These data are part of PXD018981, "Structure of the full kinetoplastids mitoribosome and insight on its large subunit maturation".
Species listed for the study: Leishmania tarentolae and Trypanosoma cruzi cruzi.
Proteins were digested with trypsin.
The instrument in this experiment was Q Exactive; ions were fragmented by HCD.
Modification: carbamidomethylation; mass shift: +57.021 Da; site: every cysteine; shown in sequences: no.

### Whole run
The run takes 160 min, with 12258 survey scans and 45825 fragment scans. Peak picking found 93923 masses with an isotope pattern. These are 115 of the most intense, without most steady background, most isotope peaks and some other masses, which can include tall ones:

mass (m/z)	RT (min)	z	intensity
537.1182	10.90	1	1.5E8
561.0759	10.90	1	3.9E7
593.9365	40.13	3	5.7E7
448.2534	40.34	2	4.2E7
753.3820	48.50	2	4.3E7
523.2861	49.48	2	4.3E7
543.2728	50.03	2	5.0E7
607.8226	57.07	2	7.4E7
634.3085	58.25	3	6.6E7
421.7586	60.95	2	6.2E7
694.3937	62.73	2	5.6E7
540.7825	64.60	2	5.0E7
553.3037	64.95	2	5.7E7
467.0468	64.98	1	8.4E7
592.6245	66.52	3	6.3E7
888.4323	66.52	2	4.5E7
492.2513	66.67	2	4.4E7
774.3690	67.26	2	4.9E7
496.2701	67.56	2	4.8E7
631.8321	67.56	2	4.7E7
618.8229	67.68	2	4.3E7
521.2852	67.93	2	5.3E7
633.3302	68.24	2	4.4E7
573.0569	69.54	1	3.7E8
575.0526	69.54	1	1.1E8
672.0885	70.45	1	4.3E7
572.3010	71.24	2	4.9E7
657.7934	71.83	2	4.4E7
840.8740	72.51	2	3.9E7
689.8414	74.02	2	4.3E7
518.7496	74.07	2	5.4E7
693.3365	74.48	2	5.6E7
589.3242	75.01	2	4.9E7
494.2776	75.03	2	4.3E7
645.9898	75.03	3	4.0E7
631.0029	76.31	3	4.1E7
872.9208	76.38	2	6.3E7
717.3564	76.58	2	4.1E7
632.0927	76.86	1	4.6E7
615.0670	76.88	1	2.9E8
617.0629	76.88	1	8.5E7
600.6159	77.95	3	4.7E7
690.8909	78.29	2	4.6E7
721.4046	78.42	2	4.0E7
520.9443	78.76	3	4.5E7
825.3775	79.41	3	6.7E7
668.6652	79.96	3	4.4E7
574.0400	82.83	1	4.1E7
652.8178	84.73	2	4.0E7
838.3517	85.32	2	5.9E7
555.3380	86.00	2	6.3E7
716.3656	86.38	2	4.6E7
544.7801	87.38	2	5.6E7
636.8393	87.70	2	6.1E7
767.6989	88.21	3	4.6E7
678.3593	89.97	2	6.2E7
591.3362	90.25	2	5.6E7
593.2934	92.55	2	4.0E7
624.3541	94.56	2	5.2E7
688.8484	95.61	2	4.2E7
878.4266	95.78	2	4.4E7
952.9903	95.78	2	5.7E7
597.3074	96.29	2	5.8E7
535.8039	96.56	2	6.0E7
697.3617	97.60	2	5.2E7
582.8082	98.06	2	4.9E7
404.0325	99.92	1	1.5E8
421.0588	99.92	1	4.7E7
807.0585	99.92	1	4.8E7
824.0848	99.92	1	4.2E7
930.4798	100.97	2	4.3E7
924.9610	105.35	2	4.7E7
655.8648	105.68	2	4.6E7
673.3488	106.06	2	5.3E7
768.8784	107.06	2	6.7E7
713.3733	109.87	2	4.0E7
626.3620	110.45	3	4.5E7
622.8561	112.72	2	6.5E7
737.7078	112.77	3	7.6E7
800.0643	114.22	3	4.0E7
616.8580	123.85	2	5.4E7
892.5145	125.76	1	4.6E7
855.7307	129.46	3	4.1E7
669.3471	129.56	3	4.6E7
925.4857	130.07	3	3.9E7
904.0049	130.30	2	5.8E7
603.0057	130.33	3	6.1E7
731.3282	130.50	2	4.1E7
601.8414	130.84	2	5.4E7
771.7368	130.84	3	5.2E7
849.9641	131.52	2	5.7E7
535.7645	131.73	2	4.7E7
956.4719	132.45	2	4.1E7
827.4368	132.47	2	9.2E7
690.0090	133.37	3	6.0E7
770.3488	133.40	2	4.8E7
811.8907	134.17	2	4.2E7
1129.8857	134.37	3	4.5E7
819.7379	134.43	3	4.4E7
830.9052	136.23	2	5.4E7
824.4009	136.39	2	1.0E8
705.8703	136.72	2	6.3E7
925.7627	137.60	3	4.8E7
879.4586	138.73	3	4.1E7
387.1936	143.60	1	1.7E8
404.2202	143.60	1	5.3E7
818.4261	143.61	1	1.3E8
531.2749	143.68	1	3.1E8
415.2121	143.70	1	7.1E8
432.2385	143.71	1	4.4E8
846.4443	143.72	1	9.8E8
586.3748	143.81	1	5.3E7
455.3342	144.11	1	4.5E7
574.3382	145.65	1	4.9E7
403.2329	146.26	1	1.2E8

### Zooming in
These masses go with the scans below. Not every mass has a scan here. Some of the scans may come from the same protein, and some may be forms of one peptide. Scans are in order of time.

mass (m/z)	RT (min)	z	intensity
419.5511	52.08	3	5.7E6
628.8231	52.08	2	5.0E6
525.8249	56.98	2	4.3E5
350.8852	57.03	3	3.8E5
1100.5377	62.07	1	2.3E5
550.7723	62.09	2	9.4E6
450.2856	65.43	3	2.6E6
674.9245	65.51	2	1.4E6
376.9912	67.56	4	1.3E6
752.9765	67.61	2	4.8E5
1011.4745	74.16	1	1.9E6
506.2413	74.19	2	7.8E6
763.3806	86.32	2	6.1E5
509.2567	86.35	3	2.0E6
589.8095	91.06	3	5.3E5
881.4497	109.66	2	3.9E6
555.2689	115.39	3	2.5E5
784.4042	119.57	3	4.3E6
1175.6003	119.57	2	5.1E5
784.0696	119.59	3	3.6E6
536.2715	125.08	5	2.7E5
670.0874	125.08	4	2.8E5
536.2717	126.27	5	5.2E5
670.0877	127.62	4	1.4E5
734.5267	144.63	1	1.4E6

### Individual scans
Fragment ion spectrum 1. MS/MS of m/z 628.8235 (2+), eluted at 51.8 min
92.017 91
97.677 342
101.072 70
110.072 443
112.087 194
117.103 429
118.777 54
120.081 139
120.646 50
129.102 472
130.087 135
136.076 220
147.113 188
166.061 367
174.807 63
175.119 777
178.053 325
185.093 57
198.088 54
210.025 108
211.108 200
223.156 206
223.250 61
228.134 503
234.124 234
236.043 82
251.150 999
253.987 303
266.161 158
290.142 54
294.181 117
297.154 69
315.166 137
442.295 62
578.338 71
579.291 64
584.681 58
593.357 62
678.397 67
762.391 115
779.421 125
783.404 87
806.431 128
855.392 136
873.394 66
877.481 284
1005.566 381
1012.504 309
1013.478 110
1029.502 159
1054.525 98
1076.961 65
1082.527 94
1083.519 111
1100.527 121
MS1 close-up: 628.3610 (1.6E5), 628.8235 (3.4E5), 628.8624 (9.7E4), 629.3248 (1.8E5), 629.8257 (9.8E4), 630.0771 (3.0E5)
Annotation:
immonium Q 101.07
immonium R-17 112.09
immonium Y 136.08
y1 175.12
b2-17 211.11
b2 228.13
b3-18 297.15
b3 315.17
y9^2 579.29
y4 593.36
y6-17 762.39
y6 779.42
y8 1029.50
b9 1082.53
Peptide candidates: {"VQSYGEYVRR": 0.99}
Source protein: TRUD domain-containing protein (LtaPh_1112700, A0A640KAZ6)

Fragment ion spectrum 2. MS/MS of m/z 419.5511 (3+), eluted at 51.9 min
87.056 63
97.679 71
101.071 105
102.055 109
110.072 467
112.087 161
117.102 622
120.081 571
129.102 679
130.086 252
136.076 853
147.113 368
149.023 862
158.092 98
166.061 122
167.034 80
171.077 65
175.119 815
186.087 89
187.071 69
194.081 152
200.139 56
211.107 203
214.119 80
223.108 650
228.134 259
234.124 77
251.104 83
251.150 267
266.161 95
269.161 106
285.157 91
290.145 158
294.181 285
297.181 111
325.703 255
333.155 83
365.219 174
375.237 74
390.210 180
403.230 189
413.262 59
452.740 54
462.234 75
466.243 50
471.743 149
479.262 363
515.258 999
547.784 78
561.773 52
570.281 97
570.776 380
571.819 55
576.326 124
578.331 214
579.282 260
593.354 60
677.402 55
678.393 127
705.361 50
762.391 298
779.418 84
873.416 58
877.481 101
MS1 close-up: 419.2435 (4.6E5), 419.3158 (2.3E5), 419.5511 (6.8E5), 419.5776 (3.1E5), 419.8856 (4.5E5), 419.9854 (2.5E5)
Same neutral mass as scan 1, in a different charge state and at about the same time. Shared peaks include scan 1's b2, y1, y4, y6 and y9^2.
Annotation:
immonium Q 101.07
immonium E 102.06
immonium R-17 112.09
immonium Y 136.08
y1-17 158.09
y1 175.12
a2 200.14
b2-17 211.11
b2 228.13
y4^2 297.18
y6^2 390.21
y3-17 413.26
y7^2 471.74
y8^2 515.26
y9-18^2 570.28
y9-17^2 570.78
y4-17 576.33
y9^2 579.28
y4 593.35
y5-17 705.36
y6-17 762.39
y6 779.42
Peptide candidates: {"VQSYGEYVRR": 0.99}
Source protein: TRUD domain-containing protein (LtaPh_1112700, A0A640KAZ6)
Apparently also in the isolation window: LHKAEVVNAFK, 3+, precursor 419.24. Ions: y1 147.11, b2 251.15, y2 294.18, y3 365.22, y4 479.26, y5 578.33, y6 677.40, b6 678.39, y8 877.48

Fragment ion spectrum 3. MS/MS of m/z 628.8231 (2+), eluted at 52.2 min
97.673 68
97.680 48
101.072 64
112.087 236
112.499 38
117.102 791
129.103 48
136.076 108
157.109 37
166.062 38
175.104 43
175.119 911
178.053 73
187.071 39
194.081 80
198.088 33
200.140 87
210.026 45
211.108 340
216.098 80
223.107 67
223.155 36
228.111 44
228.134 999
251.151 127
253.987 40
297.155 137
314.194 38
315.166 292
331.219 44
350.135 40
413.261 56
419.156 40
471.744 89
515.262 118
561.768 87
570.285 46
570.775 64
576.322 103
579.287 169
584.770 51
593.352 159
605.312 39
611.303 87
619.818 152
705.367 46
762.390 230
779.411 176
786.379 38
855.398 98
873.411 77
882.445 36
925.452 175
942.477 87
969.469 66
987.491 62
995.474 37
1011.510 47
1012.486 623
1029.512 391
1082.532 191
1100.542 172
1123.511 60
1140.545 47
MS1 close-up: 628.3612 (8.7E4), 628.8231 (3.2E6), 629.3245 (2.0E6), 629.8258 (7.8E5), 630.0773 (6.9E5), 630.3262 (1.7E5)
The same neutral mass as scan 2, at another charge and at about the same time. The peaks in common include scan 2's b2, y1, y4, y6, y7^2, y8^2 and y9^2.
Annotation:
immonium Q 101.07
immonium R-17 112.09
immonium Y 136.08
y1-18 157.11
y1 175.12
internal GE 187.07
internal QS-18 198.09
a2 200.14
b2-17 211.11
internal QS 216.10
b2 228.13
b3-18 297.16
y2-17 314.19
b3 315.17
y2 331.22
internal YGE 350.14
y3-17 413.26
y7^2 471.74
y8^2 515.26
y9-18^2 570.29
y9-17^2 570.78
y4-17 576.32
y9^2 579.29
y4 593.35
prec-18^2 619.82
y5-17 705.37
y6-17 762.39
y6 779.41
y7-17 925.45
y7 942.48
y8-18 1011.51
y8-17 1012.49
y8 1029.51
b9 1082.53
y9-17 1140.55
Peptide candidates: {"VQSYGEYVRR": 0.99}
Source protein: TRUD domain-containing protein (LtaPh_1112700, A0A640KAZ6)

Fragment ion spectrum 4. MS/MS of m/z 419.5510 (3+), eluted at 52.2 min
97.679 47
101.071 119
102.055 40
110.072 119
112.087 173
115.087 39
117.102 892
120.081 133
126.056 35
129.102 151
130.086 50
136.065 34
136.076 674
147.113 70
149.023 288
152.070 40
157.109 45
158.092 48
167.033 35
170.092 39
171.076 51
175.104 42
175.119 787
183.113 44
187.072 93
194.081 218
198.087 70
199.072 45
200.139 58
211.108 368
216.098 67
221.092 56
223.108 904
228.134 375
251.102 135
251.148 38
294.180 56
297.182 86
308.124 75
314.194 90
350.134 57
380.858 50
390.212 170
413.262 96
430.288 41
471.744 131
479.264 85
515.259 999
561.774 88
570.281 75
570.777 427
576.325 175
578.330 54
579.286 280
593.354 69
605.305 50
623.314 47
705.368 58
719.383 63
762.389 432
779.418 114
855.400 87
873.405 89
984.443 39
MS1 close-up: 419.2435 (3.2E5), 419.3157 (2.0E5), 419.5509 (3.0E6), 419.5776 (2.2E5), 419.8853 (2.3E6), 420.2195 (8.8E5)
Same precursor as scan 2 and at about the same time. The peaks in common include scan 2's y1, y4, y4^2, y6, y6^2, y7^2, y8^2 and y9^2.
Annotation:
immonium Q 101.07
immonium E 102.06
immonium R-17 112.09
immonium Y 136.08
y1-18 157.11
y1-17 158.09
y1 175.12
internal GE 187.07
internal QS-18 198.09
a2 200.14
b2-17 211.11
internal QS 216.10
internal YG 221.09
internal SY-28 223.11
b2 228.13
internal SY 251.10
y4^2 297.18
internal SYG 308.12
y2-17 314.19
internal YGE 350.13
y6^2 390.21
y3-17 413.26
y3 430.29
y7^2 471.74
y8^2 515.26
y9-18^2 570.28
y9-17^2 570.78
y4-17 576.33
y9^2 579.29
y4 593.35
y5-17 705.37
y6-17 762.39
y6 779.42
Peptide candidates: {"VQSYGEYVRR": 0.99}
Source protein: TRUD domain-containing protein (LtaPh_1112700, A0A640KAZ6)

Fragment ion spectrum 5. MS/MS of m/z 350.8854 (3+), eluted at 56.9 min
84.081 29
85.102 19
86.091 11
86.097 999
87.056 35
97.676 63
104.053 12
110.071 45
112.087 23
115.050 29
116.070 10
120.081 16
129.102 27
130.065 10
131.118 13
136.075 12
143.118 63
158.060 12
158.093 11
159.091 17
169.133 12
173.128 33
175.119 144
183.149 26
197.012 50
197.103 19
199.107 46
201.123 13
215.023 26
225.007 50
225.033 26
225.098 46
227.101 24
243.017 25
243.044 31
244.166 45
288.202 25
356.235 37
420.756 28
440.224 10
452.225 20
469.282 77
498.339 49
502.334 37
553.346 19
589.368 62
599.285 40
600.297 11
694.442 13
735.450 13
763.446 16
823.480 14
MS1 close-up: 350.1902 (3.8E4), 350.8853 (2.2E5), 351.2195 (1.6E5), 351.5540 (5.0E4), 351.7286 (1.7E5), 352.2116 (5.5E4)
Annotation:
immonium L/I 86.10
immonium R-17 112.09
y1-17 158.09
y1 175.12
a2 183.15
internal PE-28 199.11
internal PE 227.10
y2 288.20
y6^2 356.24
y7^2 420.76
internal PEGR 440.22
y8^2 469.28
y4 498.34
y6-17 694.44
a7 735.45
b7 763.45
y7-17 823.48
Peptide candidates: {"LPEGRPLLR": 0.99}
Source protein: TRUD domain-containing protein (LtaPh_1112700, A0A640KAZ6)

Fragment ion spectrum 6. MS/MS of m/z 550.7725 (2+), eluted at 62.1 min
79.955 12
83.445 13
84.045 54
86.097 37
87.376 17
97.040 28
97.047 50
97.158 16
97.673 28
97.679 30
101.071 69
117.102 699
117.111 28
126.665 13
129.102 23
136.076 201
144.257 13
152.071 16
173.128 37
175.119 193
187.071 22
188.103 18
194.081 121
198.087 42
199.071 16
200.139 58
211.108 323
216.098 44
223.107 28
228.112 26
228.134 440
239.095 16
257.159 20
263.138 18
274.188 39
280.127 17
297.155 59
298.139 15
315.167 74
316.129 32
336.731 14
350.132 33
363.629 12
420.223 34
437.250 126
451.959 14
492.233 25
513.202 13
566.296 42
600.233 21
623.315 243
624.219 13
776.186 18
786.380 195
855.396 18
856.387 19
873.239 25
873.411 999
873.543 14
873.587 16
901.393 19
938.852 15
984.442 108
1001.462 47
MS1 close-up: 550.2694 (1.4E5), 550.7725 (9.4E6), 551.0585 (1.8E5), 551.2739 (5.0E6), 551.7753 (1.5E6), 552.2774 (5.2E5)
Compared with scan 4, this peptide measures about 156.10 Da lighter. The peaks in common include that scan's b2 and y1. Moved by the same mass: that scan's y3 to 274.19 (y2 here), y4 to 437.25 (y3 here), y6 to 623.32 (y5 here).
Annotation:
immonium E-18 84.05
immonium Q 101.07
immonium Y 136.08
y1 175.12
internal GE 187.07
internal QS-28 188.10
internal QS-18 198.09
a2 200.14
b2-17 211.11
internal QS 216.10
b2 228.13
y2-17 257.16
internal YV 263.14
y2 274.19
b3-18 297.16
b3-17 298.14
b3 315.17
internal YGE 350.13
y3-17 420.22
y3 437.25
y8-18^2 492.23
y4 566.30
y5 623.32
y6 786.38
y7-18 855.40
y7-17 856.39
y7 873.41
y8-17 984.44
y8 1001.46
Peptide candidates: {"VQSYGEYVR": 0.99}
Source protein: TRUD domain-containing protein (LtaPh_1112700, A0A640KAZ6)

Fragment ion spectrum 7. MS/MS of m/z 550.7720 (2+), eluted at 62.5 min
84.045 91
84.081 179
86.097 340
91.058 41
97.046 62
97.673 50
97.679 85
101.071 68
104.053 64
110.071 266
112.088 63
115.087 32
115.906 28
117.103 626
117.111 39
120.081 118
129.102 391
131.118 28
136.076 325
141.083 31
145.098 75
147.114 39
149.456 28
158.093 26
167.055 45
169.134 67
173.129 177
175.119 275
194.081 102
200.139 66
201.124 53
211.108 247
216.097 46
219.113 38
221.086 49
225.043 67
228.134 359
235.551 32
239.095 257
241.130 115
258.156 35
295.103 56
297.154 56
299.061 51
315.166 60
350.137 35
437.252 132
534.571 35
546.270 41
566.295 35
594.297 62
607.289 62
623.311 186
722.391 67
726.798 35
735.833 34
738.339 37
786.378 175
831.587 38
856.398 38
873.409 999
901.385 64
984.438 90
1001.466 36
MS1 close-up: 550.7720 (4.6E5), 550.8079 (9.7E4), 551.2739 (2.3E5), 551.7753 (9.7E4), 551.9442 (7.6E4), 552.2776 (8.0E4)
Same precursor as scan 6 and at about the same time. Recurring here: that scan's b3, y1, y3, y4, y5, y6, y7 and y8.
Annotation:
immonium E-18 84.05
immonium Q 101.07
immonium R-17 112.09
immonium Y 136.08
y1-17 158.09
y1 175.12
a2 200.14
b2-17 211.11
internal QS 216.10
b2 228.13
b3-18 297.15
b3 315.17
internal YGE 350.14
y3 437.25
y4 566.30
y5 623.31
y6 786.38
y7 873.41
y8-17 984.44
y8 1001.47
Peptide candidates: {"VQSYGEYVR": 0.99}
Source protein: TRUD domain-containing protein (LtaPh_1112700, A0A640KAZ6)

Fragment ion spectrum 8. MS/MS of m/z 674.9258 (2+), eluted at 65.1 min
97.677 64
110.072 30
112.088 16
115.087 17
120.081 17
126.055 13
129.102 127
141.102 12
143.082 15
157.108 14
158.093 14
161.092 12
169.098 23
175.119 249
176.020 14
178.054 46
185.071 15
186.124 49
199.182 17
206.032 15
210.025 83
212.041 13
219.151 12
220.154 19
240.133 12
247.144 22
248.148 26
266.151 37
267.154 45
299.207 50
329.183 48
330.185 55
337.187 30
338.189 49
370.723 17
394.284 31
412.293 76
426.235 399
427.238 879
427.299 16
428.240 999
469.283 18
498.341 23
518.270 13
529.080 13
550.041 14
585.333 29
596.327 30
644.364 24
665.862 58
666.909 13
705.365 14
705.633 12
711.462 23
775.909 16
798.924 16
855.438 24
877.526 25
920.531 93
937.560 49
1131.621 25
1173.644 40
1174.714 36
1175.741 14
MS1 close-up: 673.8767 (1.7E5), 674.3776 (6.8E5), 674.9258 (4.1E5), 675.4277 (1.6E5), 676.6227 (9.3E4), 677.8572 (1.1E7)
Compared with scan 5, the neutral mass is about 298.20 Da heavier. The peaks in common include that scan's y1, y4 and y8^2.
Annotation:
immonium R-17 112.09
y1-18 157.11
y1-17 158.09
y1 175.12
b3 299.21
b4-18 394.28
b4 412.29
y8^2 469.28
y4 498.34
y6 711.46
y8-17 920.53
y8 937.56
Peptide candidates: {"IGKLPEGRPLLR": 0.90}
Source protein: TRUD domain-containing protein (LtaPh_1112700, A0A640KAZ6)

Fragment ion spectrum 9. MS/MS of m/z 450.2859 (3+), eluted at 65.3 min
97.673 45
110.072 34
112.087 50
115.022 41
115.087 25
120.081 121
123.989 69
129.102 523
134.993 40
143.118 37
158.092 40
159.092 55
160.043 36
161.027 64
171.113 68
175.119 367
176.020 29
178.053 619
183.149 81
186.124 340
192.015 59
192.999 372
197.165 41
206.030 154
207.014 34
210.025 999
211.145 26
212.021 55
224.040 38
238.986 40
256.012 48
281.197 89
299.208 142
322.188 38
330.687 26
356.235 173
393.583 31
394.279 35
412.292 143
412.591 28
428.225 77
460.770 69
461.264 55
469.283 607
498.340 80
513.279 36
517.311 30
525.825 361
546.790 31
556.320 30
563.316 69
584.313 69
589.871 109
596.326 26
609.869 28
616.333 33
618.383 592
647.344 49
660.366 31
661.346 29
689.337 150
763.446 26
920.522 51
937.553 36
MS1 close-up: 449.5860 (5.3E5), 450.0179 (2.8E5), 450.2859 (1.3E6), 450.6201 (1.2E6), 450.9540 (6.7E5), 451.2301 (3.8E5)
Same neutral mass as scan 8, in a different charge state and at about the same time. Shared peaks include scan 8's b3, b4, y1, y4, y8 and y8^2.
Annotation:
immonium R-17 112.09
a2 143.12
y1-17 158.09
b2 171.11
y1 175.12
b3-18 281.20
b3 299.21
y6^2 356.24
y10^3 393.58
b4-18 394.28
b4 412.29
y11^3 412.59
y8-17^2 460.77
y8^2 469.28
y4 498.34
y9-17^2 517.31
y9^2 525.83
y10^2 589.87
y11-17^2 609.87
y11^2 618.38
y8 937.55
Peptide candidates: {"IGKLPEGRPLLR": 0.99}
Source protein: TRUD domain-containing protein (LtaPh_1112700, A0A640KAZ6)
Apparently also in the isolation window: RVGDFGGPISTSR, 3+, precursor 450.24. Ions: b4 428.23, y5 563.32, y6 660.37, b7 689.34

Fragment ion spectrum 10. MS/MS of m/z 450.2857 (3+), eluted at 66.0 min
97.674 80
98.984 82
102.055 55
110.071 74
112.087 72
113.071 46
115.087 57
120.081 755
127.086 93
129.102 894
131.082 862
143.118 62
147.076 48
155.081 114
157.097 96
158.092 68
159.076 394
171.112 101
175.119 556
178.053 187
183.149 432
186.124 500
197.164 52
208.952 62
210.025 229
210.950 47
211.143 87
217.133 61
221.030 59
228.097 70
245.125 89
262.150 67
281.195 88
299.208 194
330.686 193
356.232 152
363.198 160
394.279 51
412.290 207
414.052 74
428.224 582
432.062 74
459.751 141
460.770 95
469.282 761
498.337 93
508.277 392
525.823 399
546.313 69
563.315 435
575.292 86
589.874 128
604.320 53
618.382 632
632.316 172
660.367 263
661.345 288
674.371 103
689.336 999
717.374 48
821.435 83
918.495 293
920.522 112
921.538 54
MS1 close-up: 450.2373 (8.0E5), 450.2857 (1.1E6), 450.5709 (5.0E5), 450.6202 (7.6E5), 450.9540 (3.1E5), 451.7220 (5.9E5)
Same precursor as scan 9. Shared peaks include that scan's b4, y1, y4, y6^2, y8^2, y9^2, y10^2 and y11^2.
Annotation:
immonium E 102.06
immonium R-17 112.09
a2 143.12
y1-17 158.09
b2 171.11
y1 175.12
b3-18 281.20
b3 299.21
y6^2 356.23
b4-18 394.28
b4 412.29
y8-17^2 460.77
y8^2 469.28
y4 498.34
y9^2 525.82
y10^2 589.87
y11^2 618.38
y8-17 920.52
Peptide candidates: {"IGKLPEGRPLLR": 0.99}
Source protein: TRUD domain-containing protein (LtaPh_1112700, A0A640KAZ6)
Apparently also in the isolation window: RVGDFGGPISTSR, 3+, precursor 450.24. Ions: y2 262.15, y3 363.20, b4 428.22, y5 563.32, b5 575.29, b6 632.32, y6 660.37, b7 689.34

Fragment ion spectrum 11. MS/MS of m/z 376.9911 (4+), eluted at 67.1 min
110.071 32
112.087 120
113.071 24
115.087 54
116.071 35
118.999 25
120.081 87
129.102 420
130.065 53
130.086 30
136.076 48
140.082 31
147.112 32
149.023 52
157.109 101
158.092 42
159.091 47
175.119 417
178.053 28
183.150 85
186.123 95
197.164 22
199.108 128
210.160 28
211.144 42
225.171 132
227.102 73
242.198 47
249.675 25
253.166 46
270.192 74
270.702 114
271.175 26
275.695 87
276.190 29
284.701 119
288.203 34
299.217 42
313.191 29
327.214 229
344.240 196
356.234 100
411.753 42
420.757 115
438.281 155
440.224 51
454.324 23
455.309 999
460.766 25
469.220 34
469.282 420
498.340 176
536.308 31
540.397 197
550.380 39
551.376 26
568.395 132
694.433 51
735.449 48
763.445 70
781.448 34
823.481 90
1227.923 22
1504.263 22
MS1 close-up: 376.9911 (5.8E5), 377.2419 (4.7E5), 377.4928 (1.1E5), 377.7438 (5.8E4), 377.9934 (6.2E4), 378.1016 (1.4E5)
Relative to scan 8, the neutral mass is about 156.10 Da heavier. The peaks in common include scan 8's y1, y4 and y8^2. Shifted by that mass: scan 8's b3 to 455.31 (b4 here), b4 to 568.40 (b5 here).
Annotation:
immonium R-17 112.09
y1-18 157.11
y1-17 158.09
y1 175.12
internal LP-28 183.15
internal GK 186.12
internal PE-28 199.11
internal LP 211.14
internal PE 227.10
a2 242.20
y4^2 249.68
b2-17 253.17
b2 270.19
y2-17 271.18
b5-18^2 275.70
b5-17^2 276.19
b5^2 284.70
y2 288.20
a3 299.22
y8^3 313.19
b3 327.21
y6^2 356.23
y7-18^2 411.75
y7^2 420.76
b4-17 438.28
internal PEGR 440.22
b4 455.31
y8-17^2 460.77
y8^2 469.28
y4 498.34
a5 540.40
b5-18 550.38
b5 568.40
y6-17 694.43
y7-17 823.48
Peptide candidates: {"RIGKLPEGRPLLR": 0.99}
Source protein: TRUD domain-containing protein (LtaPh_1112700, A0A640KAZ6)

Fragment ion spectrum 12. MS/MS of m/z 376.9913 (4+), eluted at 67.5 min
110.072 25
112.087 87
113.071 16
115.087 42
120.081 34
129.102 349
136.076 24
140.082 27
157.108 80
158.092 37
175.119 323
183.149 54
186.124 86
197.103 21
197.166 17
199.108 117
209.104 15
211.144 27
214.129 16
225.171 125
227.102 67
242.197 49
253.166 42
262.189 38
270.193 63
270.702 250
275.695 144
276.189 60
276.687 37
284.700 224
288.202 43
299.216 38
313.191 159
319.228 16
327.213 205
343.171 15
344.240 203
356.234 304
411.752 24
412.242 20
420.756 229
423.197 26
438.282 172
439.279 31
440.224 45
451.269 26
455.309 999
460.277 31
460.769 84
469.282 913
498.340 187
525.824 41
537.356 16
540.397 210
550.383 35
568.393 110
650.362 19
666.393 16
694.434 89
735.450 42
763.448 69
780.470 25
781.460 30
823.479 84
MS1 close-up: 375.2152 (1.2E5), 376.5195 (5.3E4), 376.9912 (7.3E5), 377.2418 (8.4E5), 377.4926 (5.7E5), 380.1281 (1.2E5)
The same precursor as scan 11 and at about the same time. The peaks in common include scan 11's b5^2, y1, y2, y4, y6^2, y7^2, y8^2 and y8^3.
Annotation:
immonium R-17 112.09
y1-18 157.11
y1-17 158.09
y1 175.12
internal LP-28 183.15
internal GK 186.12
internal PE-28 199.11
internal LP 211.14
internal GR 214.13
internal PE 227.10
a2 242.20
b2-17 253.17
b2 270.19
b5-18^2 275.70
b5-17^2 276.19
b5^2 284.70
y2 288.20
a3 299.22
y8^3 313.19
b3 327.21
internal EGR 343.17
y6^2 356.23
y7-18^2 411.75
y7-17^2 412.24
y7^2 420.76
b4-17 438.28
internal PEGR 440.22
b4 455.31
y8-18^2 460.28
y8-17^2 460.77
y8^2 469.28
y4 498.34
y9^2 525.82
a5 540.40
b5-18 550.38
b5 568.39
internal PEGRPL 650.36
y6-17 694.43
y7-17 823.48
Peptide candidates: {"RIGKLPEGRPLLR": 0.99}
Source protein: TRUD domain-containing protein (LtaPh_1112700, A0A640KAZ6)

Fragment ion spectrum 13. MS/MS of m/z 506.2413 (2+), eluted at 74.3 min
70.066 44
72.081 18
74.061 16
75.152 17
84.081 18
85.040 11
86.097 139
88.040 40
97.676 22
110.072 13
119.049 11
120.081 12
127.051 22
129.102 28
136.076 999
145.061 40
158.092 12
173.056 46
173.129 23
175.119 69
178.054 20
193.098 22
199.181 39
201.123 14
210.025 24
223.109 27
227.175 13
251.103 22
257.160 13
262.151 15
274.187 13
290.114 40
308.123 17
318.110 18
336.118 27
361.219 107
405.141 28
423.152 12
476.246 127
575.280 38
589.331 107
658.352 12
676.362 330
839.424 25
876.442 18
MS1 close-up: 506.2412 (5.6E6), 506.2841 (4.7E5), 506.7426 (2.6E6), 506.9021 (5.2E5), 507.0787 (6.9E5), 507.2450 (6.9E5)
Annotation:
immonium V 72.08
immonium L/I 86.10
a1 88.04
immonium Y 136.08
a2 145.06
y1-17 158.09
b2 173.06
internal SL-28 173.13
y1 175.12
internal SL 201.12
internal YS-28 223.11
internal YS 251.10
y2-17 257.16
y2 274.19
a3 308.12
b3-18 318.11
b3 336.12
y3 361.22
b4-18 405.14
b4 423.15
y4 476.25
y5 589.33
y6-18 658.35
y6 676.36
y7 839.42
Peptide candidates: {"DGYSLDSVR": 0.99}
Source protein: TRUD domain-containing protein (LtaPh_1112700, A0A640KAZ6)

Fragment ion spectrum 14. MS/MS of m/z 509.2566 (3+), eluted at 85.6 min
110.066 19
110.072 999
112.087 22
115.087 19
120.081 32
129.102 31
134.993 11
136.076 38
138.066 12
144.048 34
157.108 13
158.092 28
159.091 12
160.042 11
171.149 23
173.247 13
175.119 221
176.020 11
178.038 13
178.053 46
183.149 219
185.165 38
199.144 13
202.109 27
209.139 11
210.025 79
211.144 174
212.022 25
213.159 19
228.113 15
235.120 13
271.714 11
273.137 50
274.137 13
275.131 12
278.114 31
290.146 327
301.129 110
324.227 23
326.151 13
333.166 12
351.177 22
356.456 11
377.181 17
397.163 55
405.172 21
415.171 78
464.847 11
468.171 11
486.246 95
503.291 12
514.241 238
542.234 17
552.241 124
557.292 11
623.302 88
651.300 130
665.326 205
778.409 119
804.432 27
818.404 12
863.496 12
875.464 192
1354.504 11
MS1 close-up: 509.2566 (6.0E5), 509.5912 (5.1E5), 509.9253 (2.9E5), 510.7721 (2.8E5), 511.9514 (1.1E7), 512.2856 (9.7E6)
Annotation:
immonium H 110.07
immonium R-17 112.09
immonium F 120.08
immonium Y 136.08
y1-18 157.11
y1-17 158.09
y1 175.12
internal PL-28 183.15
internal PL 211.14
internal HP 235.12
a2 273.14
internal YN 278.11
y2 290.15
b2 301.13
internal PLI 324.23
b5^2 326.15
y5^2 333.17
internal NVH 351.18
internal YNV 377.18
b3-18 397.16
y3 405.17
b3 415.17
a4 486.25
b4 514.24
y4 552.24
a5 623.30
b5 651.30
y5 665.33
y6 778.41
y7 875.46
Peptide candidates: {"HYNVHPLIFDDR": 0.99}
Source protein: TRUD domain-containing protein (LtaPh_1112700, A0A640KAZ6)

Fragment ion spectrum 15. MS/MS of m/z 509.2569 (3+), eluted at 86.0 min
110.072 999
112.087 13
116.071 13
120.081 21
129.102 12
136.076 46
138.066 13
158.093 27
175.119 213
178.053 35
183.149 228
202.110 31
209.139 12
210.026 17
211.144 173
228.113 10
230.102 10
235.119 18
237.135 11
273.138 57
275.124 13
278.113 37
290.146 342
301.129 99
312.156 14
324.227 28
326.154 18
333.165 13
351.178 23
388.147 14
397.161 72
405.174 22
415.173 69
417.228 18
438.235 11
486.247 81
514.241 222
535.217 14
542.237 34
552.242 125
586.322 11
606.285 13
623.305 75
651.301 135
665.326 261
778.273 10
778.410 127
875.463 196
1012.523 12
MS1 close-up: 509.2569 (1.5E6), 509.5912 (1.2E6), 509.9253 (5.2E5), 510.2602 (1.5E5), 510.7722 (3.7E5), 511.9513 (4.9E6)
Same precursor as scan 14 and at about the same time. Recurring here: that scan's y1, y2, y3, y4, y5, y5^2, y6 and y7.
Annotation:
immonium H 110.07
immonium R-17 112.09
immonium F 120.08
immonium Y 136.08
y1-17 158.09
y1 175.12
internal PL-28 183.15
internal VH-28 209.14
internal PL 211.14
internal HP 235.12
internal VH 237.14
a2 273.14
internal YN 278.11
y2 290.15
b2 301.13
internal PLI 324.23
b5^2 326.15
y5^2 333.17
internal NVH 351.18
y3-17 388.15
b3-18 397.16
y3 405.17
b3 415.17
y7^2 438.24
a4 486.25
b4 514.24
y4-17 535.22
y4 552.24
internal PLIFD 586.32
a5 623.31
b5 651.30
y5 665.33
y6 778.41
y7 875.46
y8 1012.52
Peptide candidates: {"HYNVHPLIFDDR": 0.99}
Source protein: TRUD domain-containing protein (LtaPh_1112700, A0A640KAZ6)

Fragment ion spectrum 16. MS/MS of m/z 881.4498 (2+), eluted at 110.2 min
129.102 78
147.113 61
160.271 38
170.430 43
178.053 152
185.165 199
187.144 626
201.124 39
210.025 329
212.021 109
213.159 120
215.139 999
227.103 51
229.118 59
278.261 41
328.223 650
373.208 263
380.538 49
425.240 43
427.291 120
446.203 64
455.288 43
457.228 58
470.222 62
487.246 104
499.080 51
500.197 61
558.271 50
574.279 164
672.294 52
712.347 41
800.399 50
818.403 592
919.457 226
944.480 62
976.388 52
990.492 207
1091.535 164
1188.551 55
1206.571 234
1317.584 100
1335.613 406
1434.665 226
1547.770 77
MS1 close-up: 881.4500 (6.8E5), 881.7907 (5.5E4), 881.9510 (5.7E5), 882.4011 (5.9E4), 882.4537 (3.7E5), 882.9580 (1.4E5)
Annotation:
y1-18 129.10
y1 147.11
internal LV-28 185.17
a2 187.14
internal VE-28 201.12
internal LV 213.16
b2 215.14
internal PE 227.10
internal VE 229.12
b3 328.22
y3 373.21
b4 427.29
internal PFSN 446.20
internal LLVE 455.29
internal LVED 457.23
y4-17 470.22
y4 487.25
y5 574.28
y7-18 800.40
y7 818.40
y8 919.46
b9 944.48
y9 990.49
y10 1091.54
y11-18 1188.55
y11 1206.57
y12-18 1317.58
y12 1335.61
y13 1434.67
y14 1547.77
Peptide candidates: {"TLLVEDTATPFSNPEK": 0.99}
Source protein: TRUD domain-containing protein (LtaPh_1112700, A0A640KAZ6)

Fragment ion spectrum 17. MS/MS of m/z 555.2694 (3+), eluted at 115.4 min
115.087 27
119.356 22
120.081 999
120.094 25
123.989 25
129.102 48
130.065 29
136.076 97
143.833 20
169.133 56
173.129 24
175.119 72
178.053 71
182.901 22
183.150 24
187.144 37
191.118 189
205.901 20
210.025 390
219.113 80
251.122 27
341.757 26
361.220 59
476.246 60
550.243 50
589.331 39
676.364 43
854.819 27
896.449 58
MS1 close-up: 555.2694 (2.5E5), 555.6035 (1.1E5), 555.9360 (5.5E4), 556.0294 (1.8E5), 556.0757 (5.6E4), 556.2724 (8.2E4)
Relative to scan 13, the neutral mass is about 652.32 Da heavier. The peaks in common include scan 13's y1, y3, y4, y5 and y6.
Annotation:
immonium F 120.08
immonium Y 136.08
y1 175.12
a2 191.12
b2 219.11
y3 361.22
y4 476.25
internal MFRD 550.24
y5 589.33
y6 676.36
y8 896.45
Peptide candidates: {"FAMFRDGYSLDSVR": 0.99}
Source protein: TRUD domain-containing protein (LtaPh_1112700, A0A640KAZ6)

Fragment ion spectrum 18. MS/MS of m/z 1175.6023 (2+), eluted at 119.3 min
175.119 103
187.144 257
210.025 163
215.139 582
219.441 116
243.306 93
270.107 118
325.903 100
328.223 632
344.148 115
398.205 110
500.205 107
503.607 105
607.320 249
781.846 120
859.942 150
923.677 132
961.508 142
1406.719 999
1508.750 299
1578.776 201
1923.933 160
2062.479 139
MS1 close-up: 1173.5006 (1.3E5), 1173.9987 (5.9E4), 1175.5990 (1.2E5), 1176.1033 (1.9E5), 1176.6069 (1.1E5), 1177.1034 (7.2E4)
Against scan 16, this peptide measures about 588.30 Da heavier. Shared peaks include scan 16's b2 and b3. Shifted by that mass: scan 16's y3 to 961.51 (y8 here), y7 to 1406.72 (y12 here), y9 to 1578.78 (y14 here), y12 to 1923.93 (y17 here).
Annotation:
y1 175.12
a2 187.14
b2 215.14
b3 328.22
internal VED 344.15
y5 607.32
y8 961.51
y12 1406.72
y14 1578.78
y17 1923.93
Peptide candidates: {"TLLVEDTATPFSNPEKTFSPR": 0.90}
Source protein: TRUD domain-containing protein (LtaPh_1112700, A0A640KAZ6)

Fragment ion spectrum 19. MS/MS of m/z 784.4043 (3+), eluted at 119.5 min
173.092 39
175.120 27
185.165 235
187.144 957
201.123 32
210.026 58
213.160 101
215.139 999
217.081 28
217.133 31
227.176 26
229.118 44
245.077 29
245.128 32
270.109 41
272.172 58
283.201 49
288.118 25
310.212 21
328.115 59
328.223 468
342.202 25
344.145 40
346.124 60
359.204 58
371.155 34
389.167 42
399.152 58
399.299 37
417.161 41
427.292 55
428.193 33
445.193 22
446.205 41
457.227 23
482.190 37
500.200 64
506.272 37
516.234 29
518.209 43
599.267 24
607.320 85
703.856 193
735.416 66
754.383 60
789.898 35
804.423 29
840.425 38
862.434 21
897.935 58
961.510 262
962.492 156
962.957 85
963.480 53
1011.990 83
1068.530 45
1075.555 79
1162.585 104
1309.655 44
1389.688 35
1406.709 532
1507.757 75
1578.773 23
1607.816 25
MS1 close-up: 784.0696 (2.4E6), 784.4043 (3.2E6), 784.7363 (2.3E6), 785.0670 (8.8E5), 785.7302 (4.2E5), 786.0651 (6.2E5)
Annotation:
internal TA 173.09
y1 175.12
internal LV-28 185.17
a2 187.14
internal VE-28 201.12
internal LV 213.16
b2 215.14
internal DT 217.08
internal LL 227.18
internal VE 229.12
internal ED 245.08
y4-17^2 245.13
internal DTA-18 270.11
y2 272.17
internal DTA 288.12
b3-18 310.21
internal EDT-18 328.12
b3 328.22
internal LVE 342.20
internal VED 344.15
internal EDT 346.12
y3 359.20
internal DTAT 389.17
a4 399.30
internal EDTA 417.16
b4 427.29
internal VEDT 445.19
internal PFSN 446.21
internal LVED 457.23
y4 506.27
y5 607.32
y12^2 703.86
y6 735.42
y13^2 754.38
y14^2 789.90
y15^2 840.43
y16^2 897.94
y8 961.51
y18^2 1011.99
y19^2 1068.53
y9 1075.56
y10 1162.59
y11 1309.66
b13 1389.69
y12 1406.71
y13 1507.76
Peptide candidates: {"TLLVEDTATPFSNPEKTFSPR at M+1": 0.99}
Source protein: TRUD domain-containing protein (LtaPh_1112700, A0A640KAZ6)

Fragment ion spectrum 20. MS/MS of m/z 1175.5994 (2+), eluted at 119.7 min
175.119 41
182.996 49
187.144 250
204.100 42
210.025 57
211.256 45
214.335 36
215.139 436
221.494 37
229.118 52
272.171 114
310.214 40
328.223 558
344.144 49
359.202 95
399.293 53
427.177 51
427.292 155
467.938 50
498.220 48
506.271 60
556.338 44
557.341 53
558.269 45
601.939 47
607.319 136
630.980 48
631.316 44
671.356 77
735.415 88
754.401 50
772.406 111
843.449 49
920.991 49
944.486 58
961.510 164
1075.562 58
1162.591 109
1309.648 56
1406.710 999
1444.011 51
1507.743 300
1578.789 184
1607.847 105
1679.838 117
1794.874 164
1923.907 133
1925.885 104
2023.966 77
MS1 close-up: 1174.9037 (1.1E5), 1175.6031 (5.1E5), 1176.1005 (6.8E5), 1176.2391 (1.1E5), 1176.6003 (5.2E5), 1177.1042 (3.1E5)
The same precursor as scan 18 and at about the same time. Shared peaks include scan 18's b2, b3, y1, y5, y8, y12, y14 and y17.
Annotation:
y1 175.12
a2 187.14
b2 215.14
internal VE 229.12
y2 272.17
b3-18 310.21
b3 328.22
internal VED 344.14
y3 359.20
a4 399.29
b4 427.29
y4 506.27
b5 556.34
y5 607.32
b6 671.36
y6 735.42
b7-18 754.40
b7 772.41
b8 843.45
b9 944.49
y8 961.51
y9 1075.56
y10 1162.59
y11 1309.65
y12 1406.71
y13 1507.74
y14 1578.79
y15 1679.84
y16 1794.87
y17 1923.91
Peptide candidates: {"TLLVEDTATPFSNPEKTFSPR": 0.99}
Source protein: TRUD domain-containing protein (LtaPh_1112700, A0A640KAZ6)

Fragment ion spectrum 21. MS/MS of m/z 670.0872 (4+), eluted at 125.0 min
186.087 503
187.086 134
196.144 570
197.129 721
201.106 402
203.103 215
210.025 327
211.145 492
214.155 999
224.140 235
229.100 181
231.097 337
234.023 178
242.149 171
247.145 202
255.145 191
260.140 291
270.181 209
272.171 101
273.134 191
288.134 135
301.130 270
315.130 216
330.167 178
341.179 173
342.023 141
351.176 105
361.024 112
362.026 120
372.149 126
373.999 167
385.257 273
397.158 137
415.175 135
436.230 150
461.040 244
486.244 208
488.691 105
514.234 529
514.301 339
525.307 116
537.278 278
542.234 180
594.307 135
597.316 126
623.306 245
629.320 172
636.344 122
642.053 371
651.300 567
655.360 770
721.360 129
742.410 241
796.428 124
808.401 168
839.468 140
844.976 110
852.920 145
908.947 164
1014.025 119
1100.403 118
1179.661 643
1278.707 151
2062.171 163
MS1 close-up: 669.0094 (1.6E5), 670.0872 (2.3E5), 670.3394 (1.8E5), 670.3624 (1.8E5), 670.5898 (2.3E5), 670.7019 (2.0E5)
Compared with scan 15, the neutral mass is about 1151.57 Da heavier. The peaks in common include scan 15's b2, b3, b4 and b5. Shifted by that mass, divided by the ion's charge: scan 15's y5^2 to 908.95 (y15^2 here), y7^2 to 1014.03 (y17^2 here).
Annotation:
y2-17 255.15
y2 272.17
a2 273.13
b2 301.13
internal NVH 351.18
y3 385.26
b3-18 397.16
b3 415.18
a4 486.24
b4 514.23
y4 514.30
a5 623.31
y5 629.32
b5 651.30
y12^2 721.36
y6 742.41
y7-17 796.43
y15^2 908.95
y17^2 1014.03
Peptide candidates: {"HYNVHPLIFDDRGYHALDELPR": 0.99}
Source protein: TRUD domain-containing protein (LtaPh_1112700, A0A640KAZ6)
Apparently also in the isolation window: QIPMSMWVDHQHNDFGDVTFNR, 4+, precursor 669.30. Ions: b2 242.15, y3 436.23, y4 537.28, y5 636.34, y7 808.40

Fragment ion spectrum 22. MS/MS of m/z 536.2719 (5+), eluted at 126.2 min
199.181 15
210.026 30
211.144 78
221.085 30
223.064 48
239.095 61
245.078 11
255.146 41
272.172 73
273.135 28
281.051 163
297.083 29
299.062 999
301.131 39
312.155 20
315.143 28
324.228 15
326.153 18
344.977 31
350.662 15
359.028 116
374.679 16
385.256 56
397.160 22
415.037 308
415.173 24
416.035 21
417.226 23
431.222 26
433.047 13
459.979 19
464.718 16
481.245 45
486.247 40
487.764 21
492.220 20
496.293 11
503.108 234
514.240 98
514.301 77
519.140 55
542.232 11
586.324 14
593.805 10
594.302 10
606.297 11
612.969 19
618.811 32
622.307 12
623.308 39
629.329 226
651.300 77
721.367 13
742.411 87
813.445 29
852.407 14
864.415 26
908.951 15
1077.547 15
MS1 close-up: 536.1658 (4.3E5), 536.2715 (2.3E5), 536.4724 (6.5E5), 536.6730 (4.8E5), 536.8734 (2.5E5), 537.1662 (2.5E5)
The same neutral mass as scan 21, in a different charge state. The peaks in common include scan 21's b5, y2, y3, y4, y5, y6, y12^2 and y15^2.
Annotation:
y2-17 255.15
y2 272.17
a2 273.14
b2 301.13
internal PLI 324.23
b5^2 326.15
b6^2 374.68
y3 385.26
b3-18 397.16
b3 415.17
b7^2 431.22
y12^3 481.25
a4 486.25
b8^2 487.76
internal DRGY 492.22
y4-18 496.29
b4 514.24
y4 514.30
internal PLIFD 586.32
y15^3 606.30
b10^2 618.81
b15^3 622.31
a5 623.31
y5 629.33
b5 651.30
y12^2 721.37
y6 742.41
y7 813.45
y14^2 852.41
b14^2 864.42
y15^2 908.95
Peptide candidates: {"HYNVHPLIFDDRGYHALDELPR": 0.99}
Source protein: TRUD domain-containing protein (LtaPh_1112700, A0A640KAZ6)

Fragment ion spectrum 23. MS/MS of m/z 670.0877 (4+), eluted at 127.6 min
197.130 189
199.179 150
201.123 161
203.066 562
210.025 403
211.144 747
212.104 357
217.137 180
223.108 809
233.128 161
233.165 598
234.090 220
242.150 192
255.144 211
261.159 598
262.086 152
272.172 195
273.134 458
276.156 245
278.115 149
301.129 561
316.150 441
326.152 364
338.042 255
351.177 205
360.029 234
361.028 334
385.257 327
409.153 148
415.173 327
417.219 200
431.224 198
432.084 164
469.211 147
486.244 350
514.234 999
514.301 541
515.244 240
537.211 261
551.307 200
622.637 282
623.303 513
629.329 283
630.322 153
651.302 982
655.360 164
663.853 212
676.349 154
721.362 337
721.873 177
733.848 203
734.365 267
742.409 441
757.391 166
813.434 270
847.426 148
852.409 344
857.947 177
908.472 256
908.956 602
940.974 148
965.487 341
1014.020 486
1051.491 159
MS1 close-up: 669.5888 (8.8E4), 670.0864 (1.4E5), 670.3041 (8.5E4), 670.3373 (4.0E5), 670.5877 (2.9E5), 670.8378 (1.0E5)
Same neutral mass as scan 22, at another charge. Recurring here: scan 22's y3, y4, y5, y6, y7, y12^2, y14^2 and y15^2.
Annotation:
internal PL 211.14
internal IF-28 233.17
y2-17 255.14
internal IF 261.16
y2 272.17
a2 273.13
internal YN 278.12
b2 301.13
b5^2 326.15
internal NVH 351.18
y3 385.26
b3 415.17
b7^2 431.22
a4 486.24
b4 514.23
y4 514.30
a5 623.30
y5 629.33
b5 651.30
y11^2 663.85
y17^3 676.35
y12^2 721.36
y6 742.41
y7 813.43
y21^3 847.43
y14^2 852.41
y15^2 908.96
y16^2 965.49
y17^2 1014.02
Peptide candidates: {"HYNVHPLIFDDRGYHALDELPR": 0.99}
Source protein: TRUD domain-containing protein (LtaPh_1112700, A0A640KAZ6)

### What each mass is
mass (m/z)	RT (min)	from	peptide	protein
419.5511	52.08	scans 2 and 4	VQSYGEYVRR	TRUD domain-containing protein (A0A640KAZ6)
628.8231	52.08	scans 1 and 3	VQSYGEYVRR	TRUD domain-containing protein (A0A640KAZ6)
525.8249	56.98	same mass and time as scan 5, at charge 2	LPEGRPLLR	TRUD domain-containing protein (A0A640KAZ6)
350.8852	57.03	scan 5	LPEGRPLLR	TRUD domain-containing protein (A0A640KAZ6)
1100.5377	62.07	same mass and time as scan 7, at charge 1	VQSYGEYVR	TRUD domain-containing protein (A0A640KAZ6)
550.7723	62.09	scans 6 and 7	VQSYGEYVR	TRUD domain-containing protein (A0A640KAZ6)
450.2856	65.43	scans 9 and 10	IGKLPEGRPLLR	TRUD domain-containing protein (A0A640KAZ6)
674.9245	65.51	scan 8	IGKLPEGRPLLR	TRUD domain-containing protein (A0A640KAZ6)
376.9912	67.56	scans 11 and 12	RIGKLPEGRPLLR	TRUD domain-containing protein (A0A640KAZ6)
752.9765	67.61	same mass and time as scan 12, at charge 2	RIGKLPEGRPLLR	TRUD domain-containing protein (A0A640KAZ6)
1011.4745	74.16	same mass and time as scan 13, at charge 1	DGYSLDSVR	TRUD domain-containing protein (A0A640KAZ6)
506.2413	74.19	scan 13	DGYSLDSVR	TRUD domain-containing protein (A0A640KAZ6)
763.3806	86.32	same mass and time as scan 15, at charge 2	HYNVHPLIFDDR	TRUD domain-containing protein (A0A640KAZ6)
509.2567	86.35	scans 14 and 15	HYNVHPLIFDDR	TRUD domain-containing protein (A0A640KAZ6)
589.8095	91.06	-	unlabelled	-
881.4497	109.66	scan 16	TLLVEDTATPFSNPEK	TRUD domain-containing protein (A0A640KAZ6)
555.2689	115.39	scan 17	FAMFRDGYSLDSVR	TRUD domain-containing protein (A0A640KAZ6)
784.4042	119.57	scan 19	TLLVEDTATPFSNPEKTFSPR at M+1	TRUD domain-containing protein (A0A640KAZ6)
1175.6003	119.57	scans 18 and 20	TLLVEDTATPFSNPEKTFSPR	TRUD domain-containing protein (A0A640KAZ6)
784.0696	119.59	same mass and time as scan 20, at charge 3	TLLVEDTATPFSNPEKTFSPR	TRUD domain-containing protein (A0A640KAZ6)
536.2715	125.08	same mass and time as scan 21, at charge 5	HYNVHPLIFDDRGYHALDELPR	TRUD domain-containing protein (A0A640KAZ6)
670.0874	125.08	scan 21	HYNVHPLIFDDRGYHALDELPR	TRUD domain-containing protein (A0A640KAZ6)
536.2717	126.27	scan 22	HYNVHPLIFDDRGYHALDELPR	TRUD domain-containing protein (A0A640KAZ6)
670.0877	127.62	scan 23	HYNVHPLIFDDRGYHALDELPR	TRUD domain-containing protein (A0A640KAZ6)
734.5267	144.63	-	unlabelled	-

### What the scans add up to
- Scans 1, 2, 3, 4, 5, 6, 7, 8, 9, 10, 11, 12, 13, 14, 15, 16, 17, 18, 19, 20, 21, 22 and 23: 11 peptides of TRUD domain-containing protein (LtaPh_1112700, A0A640KAZ6). These scans cover residues 114-170 and 217-238 of its 618 residues.